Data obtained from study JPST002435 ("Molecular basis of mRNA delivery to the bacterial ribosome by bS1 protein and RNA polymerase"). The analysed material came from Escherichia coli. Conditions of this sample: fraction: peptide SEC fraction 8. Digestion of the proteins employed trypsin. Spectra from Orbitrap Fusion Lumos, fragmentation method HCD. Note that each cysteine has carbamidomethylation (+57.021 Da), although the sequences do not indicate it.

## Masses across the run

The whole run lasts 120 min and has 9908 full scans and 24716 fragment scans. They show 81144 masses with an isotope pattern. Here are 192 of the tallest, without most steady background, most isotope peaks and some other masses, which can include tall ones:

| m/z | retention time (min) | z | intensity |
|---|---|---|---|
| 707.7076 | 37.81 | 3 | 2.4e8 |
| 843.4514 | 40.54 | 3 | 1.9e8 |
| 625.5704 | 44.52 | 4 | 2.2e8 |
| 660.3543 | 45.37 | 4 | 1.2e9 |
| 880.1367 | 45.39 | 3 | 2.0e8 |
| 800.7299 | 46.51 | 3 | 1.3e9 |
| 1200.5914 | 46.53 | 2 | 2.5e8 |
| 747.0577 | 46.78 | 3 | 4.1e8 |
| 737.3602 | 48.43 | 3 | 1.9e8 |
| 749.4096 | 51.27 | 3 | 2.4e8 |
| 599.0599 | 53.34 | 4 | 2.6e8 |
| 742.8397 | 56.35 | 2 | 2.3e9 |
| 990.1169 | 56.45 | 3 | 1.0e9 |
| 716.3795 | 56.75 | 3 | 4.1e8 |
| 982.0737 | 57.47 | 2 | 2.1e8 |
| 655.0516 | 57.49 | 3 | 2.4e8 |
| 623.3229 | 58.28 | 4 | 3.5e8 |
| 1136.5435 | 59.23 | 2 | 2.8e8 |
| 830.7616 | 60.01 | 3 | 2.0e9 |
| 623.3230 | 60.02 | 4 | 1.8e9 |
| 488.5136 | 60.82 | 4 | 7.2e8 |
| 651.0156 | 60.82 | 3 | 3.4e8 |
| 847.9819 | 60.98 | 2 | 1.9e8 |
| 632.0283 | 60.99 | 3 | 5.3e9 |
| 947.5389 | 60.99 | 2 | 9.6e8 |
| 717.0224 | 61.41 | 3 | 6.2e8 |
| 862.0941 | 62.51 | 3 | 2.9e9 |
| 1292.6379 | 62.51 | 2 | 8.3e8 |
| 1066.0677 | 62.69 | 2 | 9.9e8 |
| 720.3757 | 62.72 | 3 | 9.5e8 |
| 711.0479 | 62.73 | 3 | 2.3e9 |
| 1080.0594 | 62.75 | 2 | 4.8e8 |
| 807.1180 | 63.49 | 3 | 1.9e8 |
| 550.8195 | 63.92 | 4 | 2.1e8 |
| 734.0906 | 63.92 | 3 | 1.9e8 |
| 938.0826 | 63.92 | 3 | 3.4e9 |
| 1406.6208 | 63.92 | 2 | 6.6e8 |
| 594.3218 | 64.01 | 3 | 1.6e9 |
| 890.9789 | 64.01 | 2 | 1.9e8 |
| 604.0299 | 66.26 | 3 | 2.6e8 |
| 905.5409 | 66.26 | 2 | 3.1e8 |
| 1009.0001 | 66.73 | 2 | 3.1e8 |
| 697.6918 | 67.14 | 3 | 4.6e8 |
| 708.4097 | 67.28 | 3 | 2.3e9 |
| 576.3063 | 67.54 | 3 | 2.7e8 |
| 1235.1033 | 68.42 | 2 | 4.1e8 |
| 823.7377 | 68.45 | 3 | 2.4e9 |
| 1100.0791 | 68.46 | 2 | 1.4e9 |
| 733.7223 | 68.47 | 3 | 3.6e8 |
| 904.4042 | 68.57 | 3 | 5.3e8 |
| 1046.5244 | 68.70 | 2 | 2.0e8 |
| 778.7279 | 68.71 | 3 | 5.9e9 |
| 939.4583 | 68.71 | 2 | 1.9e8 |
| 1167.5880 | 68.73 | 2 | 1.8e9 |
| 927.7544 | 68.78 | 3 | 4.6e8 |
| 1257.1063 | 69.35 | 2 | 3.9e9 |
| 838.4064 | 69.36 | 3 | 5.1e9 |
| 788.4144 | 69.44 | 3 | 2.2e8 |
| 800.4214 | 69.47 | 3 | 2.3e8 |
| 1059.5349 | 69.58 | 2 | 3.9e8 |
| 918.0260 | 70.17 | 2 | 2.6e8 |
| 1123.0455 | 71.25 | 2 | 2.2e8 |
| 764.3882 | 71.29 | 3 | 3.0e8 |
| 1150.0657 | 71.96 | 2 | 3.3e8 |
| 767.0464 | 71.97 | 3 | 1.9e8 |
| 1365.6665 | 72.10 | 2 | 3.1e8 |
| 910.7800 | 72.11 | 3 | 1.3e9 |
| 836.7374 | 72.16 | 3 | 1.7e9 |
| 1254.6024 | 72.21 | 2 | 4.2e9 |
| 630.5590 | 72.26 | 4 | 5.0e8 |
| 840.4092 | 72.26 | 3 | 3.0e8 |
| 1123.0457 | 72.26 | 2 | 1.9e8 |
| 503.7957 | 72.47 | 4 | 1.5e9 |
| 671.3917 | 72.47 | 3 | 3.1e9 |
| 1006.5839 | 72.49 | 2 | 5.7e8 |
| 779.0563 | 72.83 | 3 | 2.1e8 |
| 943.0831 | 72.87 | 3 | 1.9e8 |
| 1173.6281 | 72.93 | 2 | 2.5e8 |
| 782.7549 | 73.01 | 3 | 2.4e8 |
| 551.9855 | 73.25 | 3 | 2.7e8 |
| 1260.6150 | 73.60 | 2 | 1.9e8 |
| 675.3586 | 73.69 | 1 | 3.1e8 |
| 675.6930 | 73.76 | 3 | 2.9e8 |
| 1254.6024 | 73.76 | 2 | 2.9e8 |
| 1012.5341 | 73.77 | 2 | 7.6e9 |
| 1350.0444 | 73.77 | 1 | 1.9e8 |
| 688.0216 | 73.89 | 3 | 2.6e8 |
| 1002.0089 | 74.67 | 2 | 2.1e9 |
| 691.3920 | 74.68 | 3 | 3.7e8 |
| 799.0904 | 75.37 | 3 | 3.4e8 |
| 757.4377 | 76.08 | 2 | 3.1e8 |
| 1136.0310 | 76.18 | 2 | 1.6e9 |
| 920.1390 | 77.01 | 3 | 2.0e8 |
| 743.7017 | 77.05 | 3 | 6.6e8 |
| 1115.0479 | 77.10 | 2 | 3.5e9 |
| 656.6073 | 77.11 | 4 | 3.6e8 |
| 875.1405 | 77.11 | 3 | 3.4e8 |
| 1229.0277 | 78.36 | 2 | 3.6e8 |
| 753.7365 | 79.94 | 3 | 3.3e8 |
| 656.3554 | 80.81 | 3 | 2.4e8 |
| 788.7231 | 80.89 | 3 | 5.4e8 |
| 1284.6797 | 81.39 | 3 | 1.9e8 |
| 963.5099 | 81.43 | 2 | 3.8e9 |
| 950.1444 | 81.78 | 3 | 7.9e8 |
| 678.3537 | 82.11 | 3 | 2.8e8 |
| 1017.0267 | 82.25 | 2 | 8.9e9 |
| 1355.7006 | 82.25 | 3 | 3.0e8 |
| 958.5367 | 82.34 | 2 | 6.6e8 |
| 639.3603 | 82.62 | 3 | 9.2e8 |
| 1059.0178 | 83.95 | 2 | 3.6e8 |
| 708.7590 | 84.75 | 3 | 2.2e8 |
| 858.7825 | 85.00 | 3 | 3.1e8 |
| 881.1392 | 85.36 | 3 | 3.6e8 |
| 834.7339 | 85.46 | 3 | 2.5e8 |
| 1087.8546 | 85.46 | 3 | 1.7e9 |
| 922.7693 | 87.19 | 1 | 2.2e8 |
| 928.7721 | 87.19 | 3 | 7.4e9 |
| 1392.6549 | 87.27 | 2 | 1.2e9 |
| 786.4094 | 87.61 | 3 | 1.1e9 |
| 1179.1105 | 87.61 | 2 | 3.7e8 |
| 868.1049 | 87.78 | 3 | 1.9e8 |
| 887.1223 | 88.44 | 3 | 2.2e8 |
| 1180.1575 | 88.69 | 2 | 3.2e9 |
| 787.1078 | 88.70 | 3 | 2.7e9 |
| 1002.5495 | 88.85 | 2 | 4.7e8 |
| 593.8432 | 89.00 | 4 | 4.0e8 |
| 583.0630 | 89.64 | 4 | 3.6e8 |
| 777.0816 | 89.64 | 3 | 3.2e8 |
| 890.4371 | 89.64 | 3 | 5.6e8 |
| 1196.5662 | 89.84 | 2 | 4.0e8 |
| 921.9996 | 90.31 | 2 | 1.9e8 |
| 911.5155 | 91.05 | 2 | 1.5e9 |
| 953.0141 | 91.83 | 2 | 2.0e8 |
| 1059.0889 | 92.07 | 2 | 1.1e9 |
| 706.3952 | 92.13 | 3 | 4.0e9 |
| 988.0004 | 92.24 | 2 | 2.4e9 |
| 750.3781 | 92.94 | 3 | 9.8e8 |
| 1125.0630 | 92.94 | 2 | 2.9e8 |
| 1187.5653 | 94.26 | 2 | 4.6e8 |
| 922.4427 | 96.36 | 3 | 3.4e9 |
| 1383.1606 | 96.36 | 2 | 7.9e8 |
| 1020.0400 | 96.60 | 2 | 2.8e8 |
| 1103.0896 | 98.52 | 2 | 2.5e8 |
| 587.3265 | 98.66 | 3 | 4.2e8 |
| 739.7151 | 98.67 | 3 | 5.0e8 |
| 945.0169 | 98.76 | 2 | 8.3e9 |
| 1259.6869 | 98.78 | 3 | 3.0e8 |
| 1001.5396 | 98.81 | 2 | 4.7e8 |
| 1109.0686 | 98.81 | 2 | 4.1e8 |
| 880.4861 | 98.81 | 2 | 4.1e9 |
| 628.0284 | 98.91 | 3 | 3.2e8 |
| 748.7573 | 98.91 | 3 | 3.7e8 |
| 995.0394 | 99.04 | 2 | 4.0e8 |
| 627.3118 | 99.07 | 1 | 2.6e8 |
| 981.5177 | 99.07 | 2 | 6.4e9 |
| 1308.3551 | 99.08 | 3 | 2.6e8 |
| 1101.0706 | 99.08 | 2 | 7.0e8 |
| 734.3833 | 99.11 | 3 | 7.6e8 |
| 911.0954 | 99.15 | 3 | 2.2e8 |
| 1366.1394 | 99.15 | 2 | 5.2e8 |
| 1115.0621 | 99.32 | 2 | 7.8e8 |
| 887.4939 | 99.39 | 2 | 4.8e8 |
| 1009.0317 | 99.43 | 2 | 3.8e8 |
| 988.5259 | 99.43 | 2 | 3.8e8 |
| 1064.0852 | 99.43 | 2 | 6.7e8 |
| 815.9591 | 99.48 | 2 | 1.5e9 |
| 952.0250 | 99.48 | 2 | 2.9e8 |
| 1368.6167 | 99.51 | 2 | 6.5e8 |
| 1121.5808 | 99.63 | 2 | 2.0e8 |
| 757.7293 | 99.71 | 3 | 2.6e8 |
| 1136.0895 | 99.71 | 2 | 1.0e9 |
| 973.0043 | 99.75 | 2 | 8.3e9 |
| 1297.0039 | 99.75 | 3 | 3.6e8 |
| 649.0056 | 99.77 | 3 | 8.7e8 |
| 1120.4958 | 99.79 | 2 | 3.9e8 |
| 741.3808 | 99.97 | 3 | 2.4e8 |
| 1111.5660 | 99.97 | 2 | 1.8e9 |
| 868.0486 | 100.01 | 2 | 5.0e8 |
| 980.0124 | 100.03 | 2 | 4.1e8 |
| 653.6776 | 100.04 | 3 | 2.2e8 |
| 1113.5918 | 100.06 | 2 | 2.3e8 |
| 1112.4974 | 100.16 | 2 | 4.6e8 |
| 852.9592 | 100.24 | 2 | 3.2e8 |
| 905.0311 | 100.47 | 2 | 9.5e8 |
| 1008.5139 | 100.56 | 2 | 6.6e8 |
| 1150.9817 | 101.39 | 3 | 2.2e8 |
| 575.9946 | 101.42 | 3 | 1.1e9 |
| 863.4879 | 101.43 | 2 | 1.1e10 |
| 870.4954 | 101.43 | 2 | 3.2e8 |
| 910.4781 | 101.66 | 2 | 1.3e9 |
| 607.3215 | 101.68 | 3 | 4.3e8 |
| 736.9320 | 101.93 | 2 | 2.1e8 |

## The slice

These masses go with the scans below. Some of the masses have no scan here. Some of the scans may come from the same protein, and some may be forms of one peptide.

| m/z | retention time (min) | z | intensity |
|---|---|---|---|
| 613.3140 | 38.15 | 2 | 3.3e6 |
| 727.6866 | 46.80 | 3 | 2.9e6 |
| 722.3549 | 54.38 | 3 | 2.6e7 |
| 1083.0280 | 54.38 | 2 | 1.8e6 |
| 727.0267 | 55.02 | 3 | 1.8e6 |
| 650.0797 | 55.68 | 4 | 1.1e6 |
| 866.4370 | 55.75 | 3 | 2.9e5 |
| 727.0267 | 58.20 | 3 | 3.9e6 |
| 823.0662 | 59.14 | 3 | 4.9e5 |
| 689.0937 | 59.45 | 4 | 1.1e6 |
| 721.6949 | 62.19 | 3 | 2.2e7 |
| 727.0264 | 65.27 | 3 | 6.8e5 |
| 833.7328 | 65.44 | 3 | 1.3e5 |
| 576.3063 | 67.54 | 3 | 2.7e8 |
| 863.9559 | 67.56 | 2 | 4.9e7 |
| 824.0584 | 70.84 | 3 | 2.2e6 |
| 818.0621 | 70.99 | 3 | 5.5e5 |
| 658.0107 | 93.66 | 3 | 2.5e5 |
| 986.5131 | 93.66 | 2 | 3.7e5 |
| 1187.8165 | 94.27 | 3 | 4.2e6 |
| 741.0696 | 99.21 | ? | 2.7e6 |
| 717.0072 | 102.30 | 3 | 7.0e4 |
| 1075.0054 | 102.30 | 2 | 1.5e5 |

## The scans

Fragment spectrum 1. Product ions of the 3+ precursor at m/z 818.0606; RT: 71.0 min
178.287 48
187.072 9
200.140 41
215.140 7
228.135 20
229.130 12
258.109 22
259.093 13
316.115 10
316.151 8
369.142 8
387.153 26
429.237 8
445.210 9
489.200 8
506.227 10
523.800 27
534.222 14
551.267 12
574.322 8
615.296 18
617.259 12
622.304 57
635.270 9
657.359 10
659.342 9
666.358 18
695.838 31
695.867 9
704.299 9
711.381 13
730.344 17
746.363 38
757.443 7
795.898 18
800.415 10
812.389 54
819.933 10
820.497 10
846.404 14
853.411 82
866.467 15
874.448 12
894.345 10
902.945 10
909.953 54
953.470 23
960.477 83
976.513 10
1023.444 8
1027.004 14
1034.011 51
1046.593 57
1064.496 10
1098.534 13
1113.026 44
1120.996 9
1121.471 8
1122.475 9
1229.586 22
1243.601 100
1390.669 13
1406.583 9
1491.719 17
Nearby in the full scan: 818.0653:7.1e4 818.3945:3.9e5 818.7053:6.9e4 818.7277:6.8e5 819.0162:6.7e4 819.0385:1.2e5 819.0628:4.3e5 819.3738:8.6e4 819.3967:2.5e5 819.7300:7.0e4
Best match: NIVDGN(-17.03)HQMEPGMPESFNVLLK (30%) / NIVDGNHQ(-17.03)MEPGMPESFNVLLK (5%)
Marked peaks for the leading candidate:
200.140 a2
228.135 b2
369.142 int VDGN(-17.03)
523.800 y9^2+
657.359 y12-18^2+
666.358 y12^2+
812.389 precursor-17^3+
820.497 y7
1046.593 y9
1113.026 y20^2+
1121.471 b10
1122.475 b10 M+1
1406.583 b13

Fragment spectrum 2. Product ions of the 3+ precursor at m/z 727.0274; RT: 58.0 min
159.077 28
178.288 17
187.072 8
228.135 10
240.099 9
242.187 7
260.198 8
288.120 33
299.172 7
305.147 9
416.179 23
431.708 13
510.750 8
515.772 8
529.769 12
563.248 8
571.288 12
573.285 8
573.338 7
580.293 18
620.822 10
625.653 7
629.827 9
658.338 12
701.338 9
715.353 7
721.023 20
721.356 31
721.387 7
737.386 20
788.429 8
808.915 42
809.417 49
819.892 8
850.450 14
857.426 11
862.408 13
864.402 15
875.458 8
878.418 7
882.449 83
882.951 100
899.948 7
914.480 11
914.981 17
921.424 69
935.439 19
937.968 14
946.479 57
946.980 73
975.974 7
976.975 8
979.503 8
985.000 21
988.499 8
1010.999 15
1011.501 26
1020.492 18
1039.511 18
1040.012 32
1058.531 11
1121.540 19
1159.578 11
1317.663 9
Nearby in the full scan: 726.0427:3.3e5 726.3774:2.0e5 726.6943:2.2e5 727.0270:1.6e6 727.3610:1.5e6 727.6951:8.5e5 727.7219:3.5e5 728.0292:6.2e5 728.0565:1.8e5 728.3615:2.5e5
Best match: TGEQFE(+14.02)RPVTVGYMYM(+15.99)LK (60%) / TGEQFE(+14.02)RPVTVGYM(+15.99)YMLK (25%)
Marked peaks for the leading candidate:
159.077 b2
187.072 int GE
242.187 y2-18
260.198 y2
288.120 b3
416.179 b4
431.708 b7^2+
510.750 y8^2+
529.769 b9^2+
563.248 b5
571.288 b10-18^2+
580.293 b10^2+
620.822 b11-18^2+
629.827 b11^2+
658.338 b12^2+
701.338 y5
721.023 precursor-18^3+
721.356 precursor-17^3+
737.386 y12^2+
808.915 y13^2+
809.417 y13^2+ M+1
850.450 y14-64^2+
857.426 y7-64
862.408 b7
864.402 y6
882.449 y14^2+
882.951 y14^2+ M+1
914.480 y15-64^2+
914.981 y15-64^2+ M+1
921.424 y7
937.968 y15-17^2+
946.479 y15^2+
946.980 y15^2+ M+1
1010.999 y16^2+
1011.501 y16^2+ M+1
1020.492 y8
1039.511 y17^2+
1040.012 y17^2+ M+1
1058.531 b9
1121.540 y9
1159.578 b10
1317.663 y11

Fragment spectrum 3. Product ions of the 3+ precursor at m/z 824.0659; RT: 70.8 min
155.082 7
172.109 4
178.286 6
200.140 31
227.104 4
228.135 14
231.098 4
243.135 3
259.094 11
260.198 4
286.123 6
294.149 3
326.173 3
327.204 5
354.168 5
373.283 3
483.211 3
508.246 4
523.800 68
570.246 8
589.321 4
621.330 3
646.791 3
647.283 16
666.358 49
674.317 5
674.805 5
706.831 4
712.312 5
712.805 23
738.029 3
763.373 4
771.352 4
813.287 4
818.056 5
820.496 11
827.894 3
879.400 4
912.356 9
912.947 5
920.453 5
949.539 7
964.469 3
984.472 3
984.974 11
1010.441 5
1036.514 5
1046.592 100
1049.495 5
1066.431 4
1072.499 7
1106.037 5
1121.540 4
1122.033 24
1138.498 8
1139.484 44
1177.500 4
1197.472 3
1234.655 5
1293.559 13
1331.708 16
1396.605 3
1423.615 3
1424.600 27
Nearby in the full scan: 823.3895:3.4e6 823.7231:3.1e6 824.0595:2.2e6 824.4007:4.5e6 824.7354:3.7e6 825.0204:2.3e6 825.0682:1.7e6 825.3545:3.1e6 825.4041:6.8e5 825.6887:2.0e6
Best match: NIVDGN(+0.98)HQMEPGMPESFNVLLK (70%) / NIVDGNHQ(+0.98)MEPGMPESFNVLLK (25%)
Marked peaks for the leading candidate:
155.082 int PG
200.140 a2
227.104 int EP
228.135 b2
260.198 y2
286.123 int PGM
327.204 b3
373.283 y3
523.800 y9^2+
570.246 b10^2+
589.321 y10^2+
647.283 b12^2+
666.358 y12^2+
674.317 int PESFNV
712.805 b13^2+
818.056 precursor-18^3+
820.496 y7
879.400 b8
920.453 y16-17^2+
949.539 y8
1010.441 b9
1046.592 y9
1072.499 y19^2+
1122.033 y20^2+
1139.484 b10
1234.655 y11
1293.559 b12
1331.708 y12
1396.605 a13
1424.600 b13

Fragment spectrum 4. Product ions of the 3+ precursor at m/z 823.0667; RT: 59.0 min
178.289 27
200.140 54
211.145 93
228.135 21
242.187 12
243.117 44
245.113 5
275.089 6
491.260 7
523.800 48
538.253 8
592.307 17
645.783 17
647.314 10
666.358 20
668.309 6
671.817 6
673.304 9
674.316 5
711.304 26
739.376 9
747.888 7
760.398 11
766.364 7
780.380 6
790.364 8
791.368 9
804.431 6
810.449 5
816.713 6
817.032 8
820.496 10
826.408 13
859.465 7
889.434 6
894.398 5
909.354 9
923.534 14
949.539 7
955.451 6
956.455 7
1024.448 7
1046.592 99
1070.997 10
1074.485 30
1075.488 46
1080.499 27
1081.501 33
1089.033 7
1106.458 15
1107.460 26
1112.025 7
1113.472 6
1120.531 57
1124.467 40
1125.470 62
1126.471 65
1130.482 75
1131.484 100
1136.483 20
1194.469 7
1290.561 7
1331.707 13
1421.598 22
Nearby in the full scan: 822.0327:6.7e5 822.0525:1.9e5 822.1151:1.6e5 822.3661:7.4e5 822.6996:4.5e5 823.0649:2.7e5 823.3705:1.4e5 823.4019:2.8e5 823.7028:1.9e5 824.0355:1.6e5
Best match: NIVD(-18.01)GNHQM(+15.99)EPGMPESFNVLLK (20%) / NIVDGNHQM(+15.99)E(-18.01)PGMPESFNVLLK (15%)
Marked peaks for the leading candidate:
200.140 a2
228.135 b2
242.187 y2-18
523.800 y9^2+
645.783 b12^2+
666.358 y12^2+
674.316 int PESFNV
711.304 b13^2+
820.496 y7
949.539 y8
1046.592 y9
1070.997 y19^2+
1112.025 y20-17^2+
1120.531 y20^2+
1136.483 b10
1290.561 b12
1331.707 y12
1421.598 b13

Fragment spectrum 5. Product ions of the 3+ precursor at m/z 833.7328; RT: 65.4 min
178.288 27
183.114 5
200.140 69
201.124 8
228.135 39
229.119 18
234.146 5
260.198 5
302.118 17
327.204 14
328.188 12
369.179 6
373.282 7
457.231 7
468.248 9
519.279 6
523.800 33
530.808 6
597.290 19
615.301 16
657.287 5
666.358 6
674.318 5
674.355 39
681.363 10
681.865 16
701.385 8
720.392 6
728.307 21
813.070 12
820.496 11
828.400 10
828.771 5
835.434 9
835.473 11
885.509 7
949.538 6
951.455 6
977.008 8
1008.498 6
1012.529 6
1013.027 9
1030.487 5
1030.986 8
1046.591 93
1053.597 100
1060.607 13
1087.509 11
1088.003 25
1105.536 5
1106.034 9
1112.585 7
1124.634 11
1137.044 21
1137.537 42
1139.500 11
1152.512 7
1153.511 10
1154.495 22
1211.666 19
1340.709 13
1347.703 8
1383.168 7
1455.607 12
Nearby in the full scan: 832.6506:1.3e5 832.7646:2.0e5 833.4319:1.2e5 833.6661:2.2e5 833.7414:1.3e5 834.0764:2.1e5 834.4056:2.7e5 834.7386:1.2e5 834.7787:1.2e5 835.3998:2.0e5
Best match: NIVDGNHQME(+14.02)PGM(+15.99)PESFNVLLK (20%) / NIVD(+14.02)GNHQMEPGM(+15.99)PESFNVLLK (10%) / NIVDGNHQME(+14.02)P(+15.99)GMPESFNVLLK (5%)
Marked peaks for the leading candidate:
200.140 a2
228.135 b2
260.198 y2
302.118 int PGM(+15.99)
327.204 b3
328.188 int IVD
373.282 y3
523.800 y9^2+
674.318 int PESFNV
674.355 y12^2+
820.496 y7
949.538 y8
1046.591 y9
1152.512 b10
1153.511 b10 M+1
1347.703 y12

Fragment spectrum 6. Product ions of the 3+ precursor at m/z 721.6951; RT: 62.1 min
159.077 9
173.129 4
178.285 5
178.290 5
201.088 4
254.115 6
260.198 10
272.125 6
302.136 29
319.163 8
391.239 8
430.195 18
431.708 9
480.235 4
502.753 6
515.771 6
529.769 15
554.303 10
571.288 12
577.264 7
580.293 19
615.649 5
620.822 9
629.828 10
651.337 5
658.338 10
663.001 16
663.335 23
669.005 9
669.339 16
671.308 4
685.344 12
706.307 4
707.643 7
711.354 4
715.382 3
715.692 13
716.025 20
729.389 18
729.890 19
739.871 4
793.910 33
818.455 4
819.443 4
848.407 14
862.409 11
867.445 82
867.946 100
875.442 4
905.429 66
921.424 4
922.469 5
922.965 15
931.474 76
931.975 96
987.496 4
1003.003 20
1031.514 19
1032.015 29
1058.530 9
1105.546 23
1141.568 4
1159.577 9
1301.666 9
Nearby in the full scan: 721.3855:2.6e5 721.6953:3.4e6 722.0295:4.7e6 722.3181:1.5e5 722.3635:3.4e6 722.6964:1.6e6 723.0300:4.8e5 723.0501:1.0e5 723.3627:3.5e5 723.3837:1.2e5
Best match: TGE(+14.02)QFERPVTVGYMYMLK (90%)
Marked peaks:
159.077 b2
201.088 int GE(+14.02)
254.115 int E(+14.02)Q-18
260.198 y2
272.125 int E(+14.02)Q
302.136 b3
391.239 y3
430.195 b4
431.708 b7^2+
480.235 b8^2+
502.753 y8^2+
529.769 b9^2+
554.303 y4
571.288 b10-18^2+
577.264 b5
580.293 b10^2+
620.822 b11-18^2+
629.828 b11^2+
651.337 y11^2+
658.338 b12^2+
669.005 y16^3+
669.339 y16^3+ M+1
685.344 y5
706.307 b6
715.692 precursor-18^3+
716.025 precursor-17^3+
729.389 y12^2+
729.890 y12^2+ M+1
739.871 b13^2+
793.910 y13^2+
848.407 y6
862.409 b7
867.445 y14^2+
867.946 y14^2+ M+1
905.429 y7
922.469 y15-18^2+
922.965 y15-17^2+
931.474 y15^2+
931.975 y15^2+ M+1
1003.003 y16^2+
1031.514 y17^2+
1032.015 y17^2+ M+1
1058.530 b9
1105.546 y9
1141.568 b10-18
1159.577 b10
1301.666 y11

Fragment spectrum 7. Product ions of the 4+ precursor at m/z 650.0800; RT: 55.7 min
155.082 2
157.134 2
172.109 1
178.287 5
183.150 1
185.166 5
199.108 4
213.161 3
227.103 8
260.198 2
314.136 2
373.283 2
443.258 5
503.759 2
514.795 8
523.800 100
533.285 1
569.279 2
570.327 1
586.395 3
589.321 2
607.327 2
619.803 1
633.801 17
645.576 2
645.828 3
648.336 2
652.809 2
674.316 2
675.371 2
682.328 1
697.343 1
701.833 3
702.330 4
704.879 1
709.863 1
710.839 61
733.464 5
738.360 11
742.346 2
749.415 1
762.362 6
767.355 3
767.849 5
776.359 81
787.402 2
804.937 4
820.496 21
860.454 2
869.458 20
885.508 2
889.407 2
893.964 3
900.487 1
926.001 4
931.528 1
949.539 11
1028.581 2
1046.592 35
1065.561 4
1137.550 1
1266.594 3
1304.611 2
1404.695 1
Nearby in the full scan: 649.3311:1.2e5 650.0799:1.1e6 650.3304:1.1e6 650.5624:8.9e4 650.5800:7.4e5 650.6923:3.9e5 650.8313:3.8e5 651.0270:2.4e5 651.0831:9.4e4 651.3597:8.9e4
Best match: KNIVDGNHQMEPGMPESFNVLLK (99%)
Marked peaks:
155.082 int PG
185.166 int IV-28
199.108 int EP-28
213.161 int IV
227.103 int EP
260.198 y2
314.136 int PES
373.283 y3
503.759 b9^2+
514.795 y9-18^2+
523.800 y9^2+
569.279 b10^2+
570.327 b5
586.395 y5
589.321 y10^2+
633.801 b11^2+
645.576 precursor-18^4+
645.828 precursor-17^4+
674.316 int PESFNV
682.328 b12^2+
701.833 b13-18^2+
702.330 b13-17^2+
710.839 b13^2+
733.464 y6
742.346 b20^3+
767.355 b14-18^2+
767.849 b14-17^2+
776.359 b14^2+
787.402 y14-18^2+
820.496 y7
889.407 b16^2+
931.528 y8-18
949.539 y8
1028.581 y9-18
1046.592 y9
1137.550 b10
1266.594 b11

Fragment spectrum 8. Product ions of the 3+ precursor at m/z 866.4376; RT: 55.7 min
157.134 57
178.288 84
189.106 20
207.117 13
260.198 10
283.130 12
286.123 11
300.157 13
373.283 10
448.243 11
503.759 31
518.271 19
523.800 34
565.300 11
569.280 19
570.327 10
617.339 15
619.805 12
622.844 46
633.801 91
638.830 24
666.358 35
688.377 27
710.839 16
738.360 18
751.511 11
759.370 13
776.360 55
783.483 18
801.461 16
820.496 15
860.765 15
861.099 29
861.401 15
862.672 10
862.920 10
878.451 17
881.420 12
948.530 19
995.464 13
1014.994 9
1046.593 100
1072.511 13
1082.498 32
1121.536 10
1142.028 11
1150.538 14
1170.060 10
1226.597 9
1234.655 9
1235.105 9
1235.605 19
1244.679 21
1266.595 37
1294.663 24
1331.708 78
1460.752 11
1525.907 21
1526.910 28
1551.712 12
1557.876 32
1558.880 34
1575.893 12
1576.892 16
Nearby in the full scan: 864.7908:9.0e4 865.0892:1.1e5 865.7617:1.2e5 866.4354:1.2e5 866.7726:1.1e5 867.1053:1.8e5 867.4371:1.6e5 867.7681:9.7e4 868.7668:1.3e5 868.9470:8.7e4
The same neutral mass as scan 7, at another charge and at about the same time. The peaks in common include scan 7's b11^2+, b13^2+, b14^2+, y2, y3, y7, y9 and y9^2+.
Best match: KNIVDGNHQMEPGMPESFNVLLK (99%)
Marked peaks:
260.198 y2
286.123 int PGM
373.283 y3
503.759 b9^2+
523.800 y9^2+
569.280 b10^2+
570.327 b5
633.801 b11^2+
666.358 y12^2+
710.839 b13^2+
776.360 b14^2+
820.496 y7
860.765 precursor-17^3+
861.099 precursor-17^3+ M+1
878.451 b8
1046.593 y9
1121.536 y20^2+
1226.597 y22-17^2+
1234.655 y11
1235.105 y22^2+
1235.605 y22^2+ M+1
1266.595 b11
1331.708 y12
1460.752 y13
1551.712 b14

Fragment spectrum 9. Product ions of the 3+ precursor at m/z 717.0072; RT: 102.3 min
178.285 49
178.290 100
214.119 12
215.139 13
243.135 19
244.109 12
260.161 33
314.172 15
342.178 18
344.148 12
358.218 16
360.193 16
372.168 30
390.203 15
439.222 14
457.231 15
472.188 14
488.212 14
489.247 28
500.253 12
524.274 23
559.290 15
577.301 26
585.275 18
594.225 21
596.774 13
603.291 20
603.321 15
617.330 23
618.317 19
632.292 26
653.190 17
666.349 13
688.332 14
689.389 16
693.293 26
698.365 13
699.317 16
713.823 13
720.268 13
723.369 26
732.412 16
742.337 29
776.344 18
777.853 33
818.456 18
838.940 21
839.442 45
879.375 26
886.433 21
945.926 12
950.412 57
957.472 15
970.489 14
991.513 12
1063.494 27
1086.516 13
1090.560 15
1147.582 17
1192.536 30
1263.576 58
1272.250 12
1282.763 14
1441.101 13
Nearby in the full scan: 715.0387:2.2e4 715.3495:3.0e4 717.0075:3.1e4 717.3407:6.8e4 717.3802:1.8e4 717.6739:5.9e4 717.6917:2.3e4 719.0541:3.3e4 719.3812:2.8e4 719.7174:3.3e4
Best match: FGEMEVWALEAYGAAYTLQ (99%)
Marked peaks:
243.135 y2-17
260.161 y2
314.172 int ALE
500.253 int WALE
524.274 y4
577.301 y5-18
594.225 b5
666.349 y6
693.293 b6
723.369 y7
879.375 b7
886.433 y8
950.412 b8
957.472 y9
1063.494 b9
1086.516 y10
1192.536 b10
1263.576 b11

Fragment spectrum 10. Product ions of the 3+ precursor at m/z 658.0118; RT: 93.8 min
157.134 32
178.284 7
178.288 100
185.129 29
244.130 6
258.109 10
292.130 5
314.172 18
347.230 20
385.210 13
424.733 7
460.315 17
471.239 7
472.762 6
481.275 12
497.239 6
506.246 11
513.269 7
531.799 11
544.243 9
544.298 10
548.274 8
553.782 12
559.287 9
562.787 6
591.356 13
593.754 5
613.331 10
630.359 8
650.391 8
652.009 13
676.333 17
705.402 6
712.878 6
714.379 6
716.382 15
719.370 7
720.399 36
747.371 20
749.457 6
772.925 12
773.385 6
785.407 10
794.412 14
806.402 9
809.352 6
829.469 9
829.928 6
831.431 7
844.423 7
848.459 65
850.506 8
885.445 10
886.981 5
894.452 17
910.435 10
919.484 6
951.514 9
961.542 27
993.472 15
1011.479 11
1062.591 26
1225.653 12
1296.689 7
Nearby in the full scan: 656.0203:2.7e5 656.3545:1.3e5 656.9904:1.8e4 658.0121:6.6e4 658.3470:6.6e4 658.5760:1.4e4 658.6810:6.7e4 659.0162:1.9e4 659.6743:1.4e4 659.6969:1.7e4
Best match: ALEAYGAAYTLQEMLTVK (99%)
Marked peaks:
157.134 a2
185.129 b2
258.109 int QE
292.130 int AYG
314.172 b3
347.230 y3
385.210 b4
424.733 y7^2+
460.315 y4
472.762 y8-17^2+
481.275 y8^2+
531.799 y9^2+
548.274 b5
591.356 y5
613.331 y10^2+
652.009 precursor-18^3+
676.333 b7
712.878 y13^2+
719.370 a8
720.399 y6
747.371 b8
785.407 y14-18^2+
794.412 y14^2+
829.928 y15^2+
831.431 y7-17
848.459 y7
885.445 y16-18^2+
894.452 y16^2+
910.435 b9
961.542 y8
993.472 b10-18
1011.479 b10
1062.591 y9
1225.653 y10
1296.689 y11

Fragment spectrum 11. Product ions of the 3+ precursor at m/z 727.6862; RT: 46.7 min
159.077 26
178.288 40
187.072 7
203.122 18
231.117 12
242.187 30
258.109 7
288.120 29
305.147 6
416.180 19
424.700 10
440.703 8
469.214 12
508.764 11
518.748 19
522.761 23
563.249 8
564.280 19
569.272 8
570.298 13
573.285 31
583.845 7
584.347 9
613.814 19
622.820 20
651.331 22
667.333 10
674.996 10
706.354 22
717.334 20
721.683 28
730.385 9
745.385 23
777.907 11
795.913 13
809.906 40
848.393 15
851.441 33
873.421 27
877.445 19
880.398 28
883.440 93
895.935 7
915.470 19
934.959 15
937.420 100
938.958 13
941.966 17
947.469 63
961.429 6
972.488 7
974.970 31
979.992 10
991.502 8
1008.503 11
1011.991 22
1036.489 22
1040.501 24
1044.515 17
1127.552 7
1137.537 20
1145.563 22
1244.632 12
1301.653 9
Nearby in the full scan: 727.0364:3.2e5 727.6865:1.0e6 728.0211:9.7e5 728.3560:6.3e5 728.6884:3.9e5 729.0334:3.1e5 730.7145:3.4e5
Relative to scan 6, the neutral mass is about 17.97 Da heavier. Shared peaks include scan 6's b2. Shifted by that mass, divided by the ion's charge: that scan's y16^2+ to 1011.991, y16^3+ to 674.996, y17^2+ to 1040.501.
Best match: TGEQFERPVTVGYM(+15.99)YM(+15.99)LK (99%)
Marked peaks:
159.077 b2
187.072 int GE
242.187 y2-18
258.109 int EQ
288.120 b3
416.180 b4
424.700 b7^2+
440.703 y6^2+
469.214 y7^2+
518.748 y8^2+
522.761 b9^2+
563.249 b5
564.280 b10-18^2+
569.272 y9^2+
570.298 y4
573.285 b10^2+
613.814 b11-18^2+
622.820 b11^2+
651.331 b12^2+
667.333 y11^2+
674.996 y16^3+
706.354 precursor-64^3+
717.334 y5
721.683 precursor-18^3+
745.385 y12^2+
777.907 y13-64^2+
809.906 y13^2+
848.393 b7
851.441 y14-64^2+
873.421 y7-64
880.398 y6
883.440 y14^2+
915.470 y15-64^2+
937.420 y7
938.958 y15-17^2+
947.469 y15^2+
961.429 b16^2+
972.488 y8-64
979.992 y16-64^2+
1008.503 y17-64^2+
1011.991 y16^2+
1036.489 y8
1040.501 y17^2+
1044.515 b9
1127.552 b10-18
1137.537 y9
1145.563 b10
1244.632 b11
1301.653 b12

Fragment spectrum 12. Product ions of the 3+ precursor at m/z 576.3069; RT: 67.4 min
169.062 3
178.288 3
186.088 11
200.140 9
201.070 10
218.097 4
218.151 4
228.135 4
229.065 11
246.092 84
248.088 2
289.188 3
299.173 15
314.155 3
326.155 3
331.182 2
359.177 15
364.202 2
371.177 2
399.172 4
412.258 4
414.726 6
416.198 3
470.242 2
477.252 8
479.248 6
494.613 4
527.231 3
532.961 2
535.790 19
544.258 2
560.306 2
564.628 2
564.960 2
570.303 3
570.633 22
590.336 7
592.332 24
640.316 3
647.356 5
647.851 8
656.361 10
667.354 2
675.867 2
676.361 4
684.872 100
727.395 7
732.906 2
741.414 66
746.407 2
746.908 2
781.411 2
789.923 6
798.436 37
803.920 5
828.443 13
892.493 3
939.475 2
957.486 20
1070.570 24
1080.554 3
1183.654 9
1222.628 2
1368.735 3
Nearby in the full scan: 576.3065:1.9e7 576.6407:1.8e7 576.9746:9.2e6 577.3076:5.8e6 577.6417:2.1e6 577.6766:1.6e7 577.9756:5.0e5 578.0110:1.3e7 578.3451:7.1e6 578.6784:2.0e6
Best match: MNIGQILETHLGMAAK (99%)
Marked peaks:
186.088 int GQ
200.140 y2-18
218.097 a2
218.151 y2
228.135 int NI
229.065 b2-17
246.092 b2
289.188 y3
299.173 int IGQ
331.182 a3
359.177 b3
364.202 y7^2+
399.172 b4-17
412.258 int IGQI
414.726 y8^2+
416.198 b4
470.242 y9-18^2+
477.252 y5
479.248 y9^2+
494.613 y14^3+
527.231 b5-17
535.790 y10^2+
544.258 b5
570.303 precursor-18^3+
570.633 precursor-17^3+
590.336 y6
592.332 y11^2+
640.316 b6-17
647.356 y12-18^2+
647.851 y12-17^2+
656.361 y12^2+
675.867 y13-18^2+
676.361 y13-17^2+
684.872 y13^2+
727.395 y7
732.906 y14-17^2+
741.414 y14^2+
789.923 y15-17^2+
798.436 y15^2+
828.443 y8
939.475 y9-18
957.486 y9
1070.570 y10
1183.654 y11
1368.735 y13

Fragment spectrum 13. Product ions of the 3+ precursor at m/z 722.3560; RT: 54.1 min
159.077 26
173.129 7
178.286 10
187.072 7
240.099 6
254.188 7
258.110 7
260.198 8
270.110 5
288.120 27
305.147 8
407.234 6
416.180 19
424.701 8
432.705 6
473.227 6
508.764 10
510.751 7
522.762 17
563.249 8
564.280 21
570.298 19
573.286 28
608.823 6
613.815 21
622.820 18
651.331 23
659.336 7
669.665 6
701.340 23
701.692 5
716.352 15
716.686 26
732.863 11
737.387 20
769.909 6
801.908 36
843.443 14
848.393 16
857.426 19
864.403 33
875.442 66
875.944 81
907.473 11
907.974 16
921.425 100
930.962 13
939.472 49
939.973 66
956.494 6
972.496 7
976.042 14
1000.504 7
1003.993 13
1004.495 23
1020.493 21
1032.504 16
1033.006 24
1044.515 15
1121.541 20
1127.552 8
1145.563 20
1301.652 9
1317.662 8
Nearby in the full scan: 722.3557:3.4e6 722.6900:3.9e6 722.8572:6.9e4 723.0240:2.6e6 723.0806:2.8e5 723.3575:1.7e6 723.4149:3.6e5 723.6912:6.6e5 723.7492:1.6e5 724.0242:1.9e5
Relative to scan 11, this peptide measures about 15.99 Da lighter. Recurring here: that scan's b9, b9^2+, b10, b10^2+, b11^2+, b12, b12^2+ and y4. Moved by the same mass, divided by the ion's charge: scan 11's y5 to 701.340, y6 to 864.403, y6^2+ to 432.705, y7 to 921.425, y8 to 1020.493.
Best match: TGEQFERPVTVGYMYM(+15.99)LK (99%)
Marked peaks:
159.077 b2
187.072 int GE
240.099 int EQ-18
258.110 int EQ
260.198 y2
270.110 b3-18
288.120 b3
407.234 y3
416.180 b4
424.701 b7^2+
432.705 y6^2+
473.227 b8^2+
510.751 y8^2+
522.762 b9^2+
563.249 b5
564.280 b10-18^2+
570.298 y4
573.286 b10^2+
613.815 b11-18^2+
622.820 b11^2+
651.331 b12^2+
659.336 y11^2+
669.665 y16^3+
701.340 y5
716.352 precursor-18^3+
716.686 precursor-17^3+
732.863 b13^2+
737.387 y12^2+
769.909 y13-64^2+
801.908 y13^2+
843.443 y14-64^2+
848.393 b7
857.426 y7-64
864.403 y6
875.442 y14^2+
875.944 y14^2+ M+1
907.473 y15-64^2+
907.974 y15-64^2+ M+1
921.425 y7
930.962 y15-17^2+
939.472 y15^2+
939.973 y15^2+ M+1
956.494 y8-64
1000.504 y17-64^2+
1003.993 y16^2+
1004.495 y16^2+ M+1
1020.493 y8
1032.504 y17^2+
1033.006 y17^2+ M+1
1044.515 b9
1121.541 y9
1127.552 b10-18
1145.563 b10
1301.652 b12
1317.662 y11

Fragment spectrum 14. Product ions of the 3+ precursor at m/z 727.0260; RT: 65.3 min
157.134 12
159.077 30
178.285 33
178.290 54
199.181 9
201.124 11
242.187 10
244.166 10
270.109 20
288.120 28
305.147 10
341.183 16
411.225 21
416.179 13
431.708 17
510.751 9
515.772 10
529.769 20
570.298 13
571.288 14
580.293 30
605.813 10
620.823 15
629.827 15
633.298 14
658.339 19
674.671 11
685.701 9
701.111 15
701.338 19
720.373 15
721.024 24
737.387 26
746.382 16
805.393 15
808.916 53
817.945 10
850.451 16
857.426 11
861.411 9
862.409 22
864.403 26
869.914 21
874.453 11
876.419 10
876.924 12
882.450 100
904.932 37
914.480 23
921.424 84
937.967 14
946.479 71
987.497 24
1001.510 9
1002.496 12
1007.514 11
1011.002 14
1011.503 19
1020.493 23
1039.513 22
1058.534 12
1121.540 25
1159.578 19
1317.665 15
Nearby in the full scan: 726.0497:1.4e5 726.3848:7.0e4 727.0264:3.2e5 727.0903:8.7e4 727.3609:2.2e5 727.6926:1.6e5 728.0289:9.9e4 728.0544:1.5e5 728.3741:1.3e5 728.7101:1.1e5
Compared with scan 11, this peptide measures about 1.98 Da lighter. The peaks in common include that scan's b2, b3, b4 and y4. Moved by the same mass, divided by the ion's charge: scan 11's y13^2+ to 808.916, y14^2+ to 882.450, y15^2+ to 946.479, y16^2+ to 1011.002, y17^2+ to 1039.513.
Best match: TGEQFE(+14.02)RPVTVGYMYM(+15.99)LK (85%) / TGEQFER(+14.02)PVTVGYMYM(+15.99)LK (5%)
Marked peaks for the leading candidate:
159.077 b2
201.124 int VT
242.187 y2-18
270.109 b3-18
288.120 b3
416.179 b4
431.708 b7^2+
510.751 y8^2+
529.769 b9^2+
570.298 y4
571.288 b10-18^2+
580.293 b10^2+
620.823 b11-18^2+
629.827 b11^2+
658.339 b12^2+
701.338 y5
721.024 precursor-18^3+
737.387 y12^2+
805.393 b14^2+
808.916 y13^2+
850.451 y14-64^2+
857.426 y7-64
862.409 b7
864.403 y6
882.450 y14^2+
914.480 y15-64^2+
921.424 y7
937.967 y15-17^2+
946.479 y15^2+
1002.496 y16-17^2+
1007.514 y17-64^2+
1011.002 y16^2+
1011.503 y16^2+ M+1
1020.493 y8
1039.513 y17^2+
1058.534 b9
1121.540 y9
1159.578 b10
1317.665 y11

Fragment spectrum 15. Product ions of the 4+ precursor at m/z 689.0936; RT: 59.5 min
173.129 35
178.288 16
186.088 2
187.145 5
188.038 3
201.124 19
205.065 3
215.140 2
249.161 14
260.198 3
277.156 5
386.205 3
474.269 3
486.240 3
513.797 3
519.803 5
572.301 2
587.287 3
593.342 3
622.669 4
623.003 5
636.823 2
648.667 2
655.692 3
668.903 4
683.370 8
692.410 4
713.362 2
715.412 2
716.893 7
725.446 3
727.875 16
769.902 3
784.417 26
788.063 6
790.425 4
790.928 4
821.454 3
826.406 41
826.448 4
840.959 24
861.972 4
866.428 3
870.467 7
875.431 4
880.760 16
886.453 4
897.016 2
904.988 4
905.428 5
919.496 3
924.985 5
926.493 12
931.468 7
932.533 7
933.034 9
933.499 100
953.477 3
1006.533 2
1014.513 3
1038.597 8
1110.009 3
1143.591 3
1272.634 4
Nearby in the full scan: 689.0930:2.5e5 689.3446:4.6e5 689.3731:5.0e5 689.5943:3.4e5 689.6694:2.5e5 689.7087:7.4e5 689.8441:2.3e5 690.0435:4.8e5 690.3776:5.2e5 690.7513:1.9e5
Relative to scan 6, this peptide measures about 590.28 Da heavier. Shared peaks include that scan's y2, y7 and y15^2+. Moved by the same mass, divided by the ion's charge: that scan's b10^2+ to 875.431 (b15^2+ here), b12^2+ to 953.477 (b17^2+ here).
Best match: LYDGRTGEQFERPVTVGYMYMLK (90%)
Marked peaks:
249.161 a2
260.198 y2
277.156 b2
788.063 y20^3+
826.406 y21^3+
866.428 b15-18^2+
875.431 b15^2+
880.760 y22^3+
905.428 y7
931.468 y15^2+
953.477 b17^2+

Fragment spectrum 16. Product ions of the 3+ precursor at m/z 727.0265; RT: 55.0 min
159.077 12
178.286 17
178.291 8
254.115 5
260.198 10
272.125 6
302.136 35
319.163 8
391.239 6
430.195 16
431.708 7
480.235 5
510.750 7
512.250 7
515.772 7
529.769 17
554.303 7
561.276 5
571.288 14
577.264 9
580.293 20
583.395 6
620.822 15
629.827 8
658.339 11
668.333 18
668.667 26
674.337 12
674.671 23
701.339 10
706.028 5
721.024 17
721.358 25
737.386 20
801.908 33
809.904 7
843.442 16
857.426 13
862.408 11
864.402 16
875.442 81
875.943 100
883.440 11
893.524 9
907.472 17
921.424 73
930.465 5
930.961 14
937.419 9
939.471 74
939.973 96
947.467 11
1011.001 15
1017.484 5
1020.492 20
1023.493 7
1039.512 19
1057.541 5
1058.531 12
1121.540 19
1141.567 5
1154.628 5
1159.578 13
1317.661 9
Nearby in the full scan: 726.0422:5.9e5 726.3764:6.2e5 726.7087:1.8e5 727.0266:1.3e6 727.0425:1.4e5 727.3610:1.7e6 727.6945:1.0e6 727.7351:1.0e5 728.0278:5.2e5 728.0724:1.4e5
The same precursor as scan 14, but 10 min earlier. A modification may sit on another residue here, which would move the fragments between the two sites. Shared peaks include that scan's y7, y8, y8^2+, y9, y11, y12^2+, y16^2+ and y17^2+.
Best match: TGE(+14.02)QFERPVTVGYM(+15.99)YMLK (90%)
Marked peaks:
159.077 b2
254.115 int E(+14.02)Q-18
260.198 y2
272.125 int E(+14.02)Q
302.136 b3
391.239 y3
430.195 b4
431.708 b7^2+
480.235 b8^2+
510.750 y8^2+
529.769 b9^2+
554.303 y4
561.276 y9^2+
571.288 b10-18^2+
577.264 b5
580.293 b10^2+
620.822 b11-18^2+
629.827 b11^2+
658.339 b12^2+
674.337 y16^3+
674.671 y16^3+ M+1
701.339 y5
721.024 precursor-18^3+
721.358 precursor-17^3+
737.386 y12^2+
801.908 y13^2+
843.442 y14-64^2+
857.426 y7-64
862.408 b7
864.402 y6
875.442 y14^2+
875.943 y14^2+ M+1
907.472 y15-64^2+
921.424 y7
930.465 y15-18^2+
930.961 y15-17^2+
939.471 y15^2+
939.973 y15^2+ M+1
1011.001 y16^2+
1020.492 y8
1039.512 y17^2+
1057.541 y9-64
1058.531 b9
1121.540 y9
1141.567 b10-18
1159.578 b10
1317.661 y11

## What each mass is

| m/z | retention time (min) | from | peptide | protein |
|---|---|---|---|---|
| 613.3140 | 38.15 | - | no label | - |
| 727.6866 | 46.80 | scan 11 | TGEQFERPVTVGYM(+15.99)YM(+15.99)LK | rpoB |
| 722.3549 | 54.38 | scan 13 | TGEQFERPVTVGYMYM(+15.99)LK | rpoB |
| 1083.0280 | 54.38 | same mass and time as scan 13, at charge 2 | TGEQFERPVTVGYMYM(+15.99)LK | rpoB |
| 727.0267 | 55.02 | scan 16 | TGE(+14.02)QFERPVTVGYM(+15.99)YMLK | rpoB |
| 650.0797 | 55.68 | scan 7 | KNIVDGNHQMEPGMPESFNVLLK | rpoB |
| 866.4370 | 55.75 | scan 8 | KNIVDGNHQMEPGMPESFNVLLK | rpoB |
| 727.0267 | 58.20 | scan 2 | TGEQFE(+14.02)RPVTVGYMYM(+15.99)LK (site uncertain) | rpoB |
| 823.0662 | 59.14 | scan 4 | NIVD(-18.01)GNHQM(+15.99)EPGMPESFNVLLK (only a guess) | rpoB, if the peptide is right |
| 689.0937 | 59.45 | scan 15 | LYDGRTGEQFERPVTVGYMYMLK | rpoB |
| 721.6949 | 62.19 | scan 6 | TGE(+14.02)QFERPVTVGYMYMLK | rpoB |
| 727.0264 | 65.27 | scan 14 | TGEQFE(+14.02)RPVTVGYMYM(+15.99)LK (site uncertain) | rpoB |
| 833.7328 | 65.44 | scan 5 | NIVDGNHQME(+14.02)PGM(+15.99)PESFNVLLK (only a guess) | rpoB, if the peptide is right |
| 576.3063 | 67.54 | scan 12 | MNIGQILETHLGMAAK | rpoB |
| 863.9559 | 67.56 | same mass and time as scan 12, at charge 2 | MNIGQILETHLGMAAK | rpoB |
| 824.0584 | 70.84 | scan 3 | NIVDGN(+0.98)HQMEPGMPESFNVLLK (site uncertain) | rpoB |
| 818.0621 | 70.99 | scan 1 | NIVDGN(-17.03)HQMEPGMPESFNVLLK (only a guess) | rpoB, if the peptide is right |
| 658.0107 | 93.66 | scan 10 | ALEAYGAAYTLQEMLTVK | rpoB |
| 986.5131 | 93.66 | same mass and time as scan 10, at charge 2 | ALEAYGAAYTLQEMLTVK | rpoB |
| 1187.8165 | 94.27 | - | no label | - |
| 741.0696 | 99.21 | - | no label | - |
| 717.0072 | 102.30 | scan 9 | FGEMEVWALEAYGAAYTLQ | rpoB |
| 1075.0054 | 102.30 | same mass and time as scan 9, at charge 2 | FGEMEVWALEAYGAAYTLQ | rpoB |

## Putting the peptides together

- Scans 2, 3, 6, 7, 8, 9, 10, 11, 12, 13, 14, 15 and 16: 7 peptides of DNA-directed RNA polymerase subunit beta (rpoB, P0A8V4). These scans cover residues 1107-1122, 1212-1234, 1270-1294 and 1306-1328 of its 1342 residues. Scans 1, 4 and 5 may belong here too.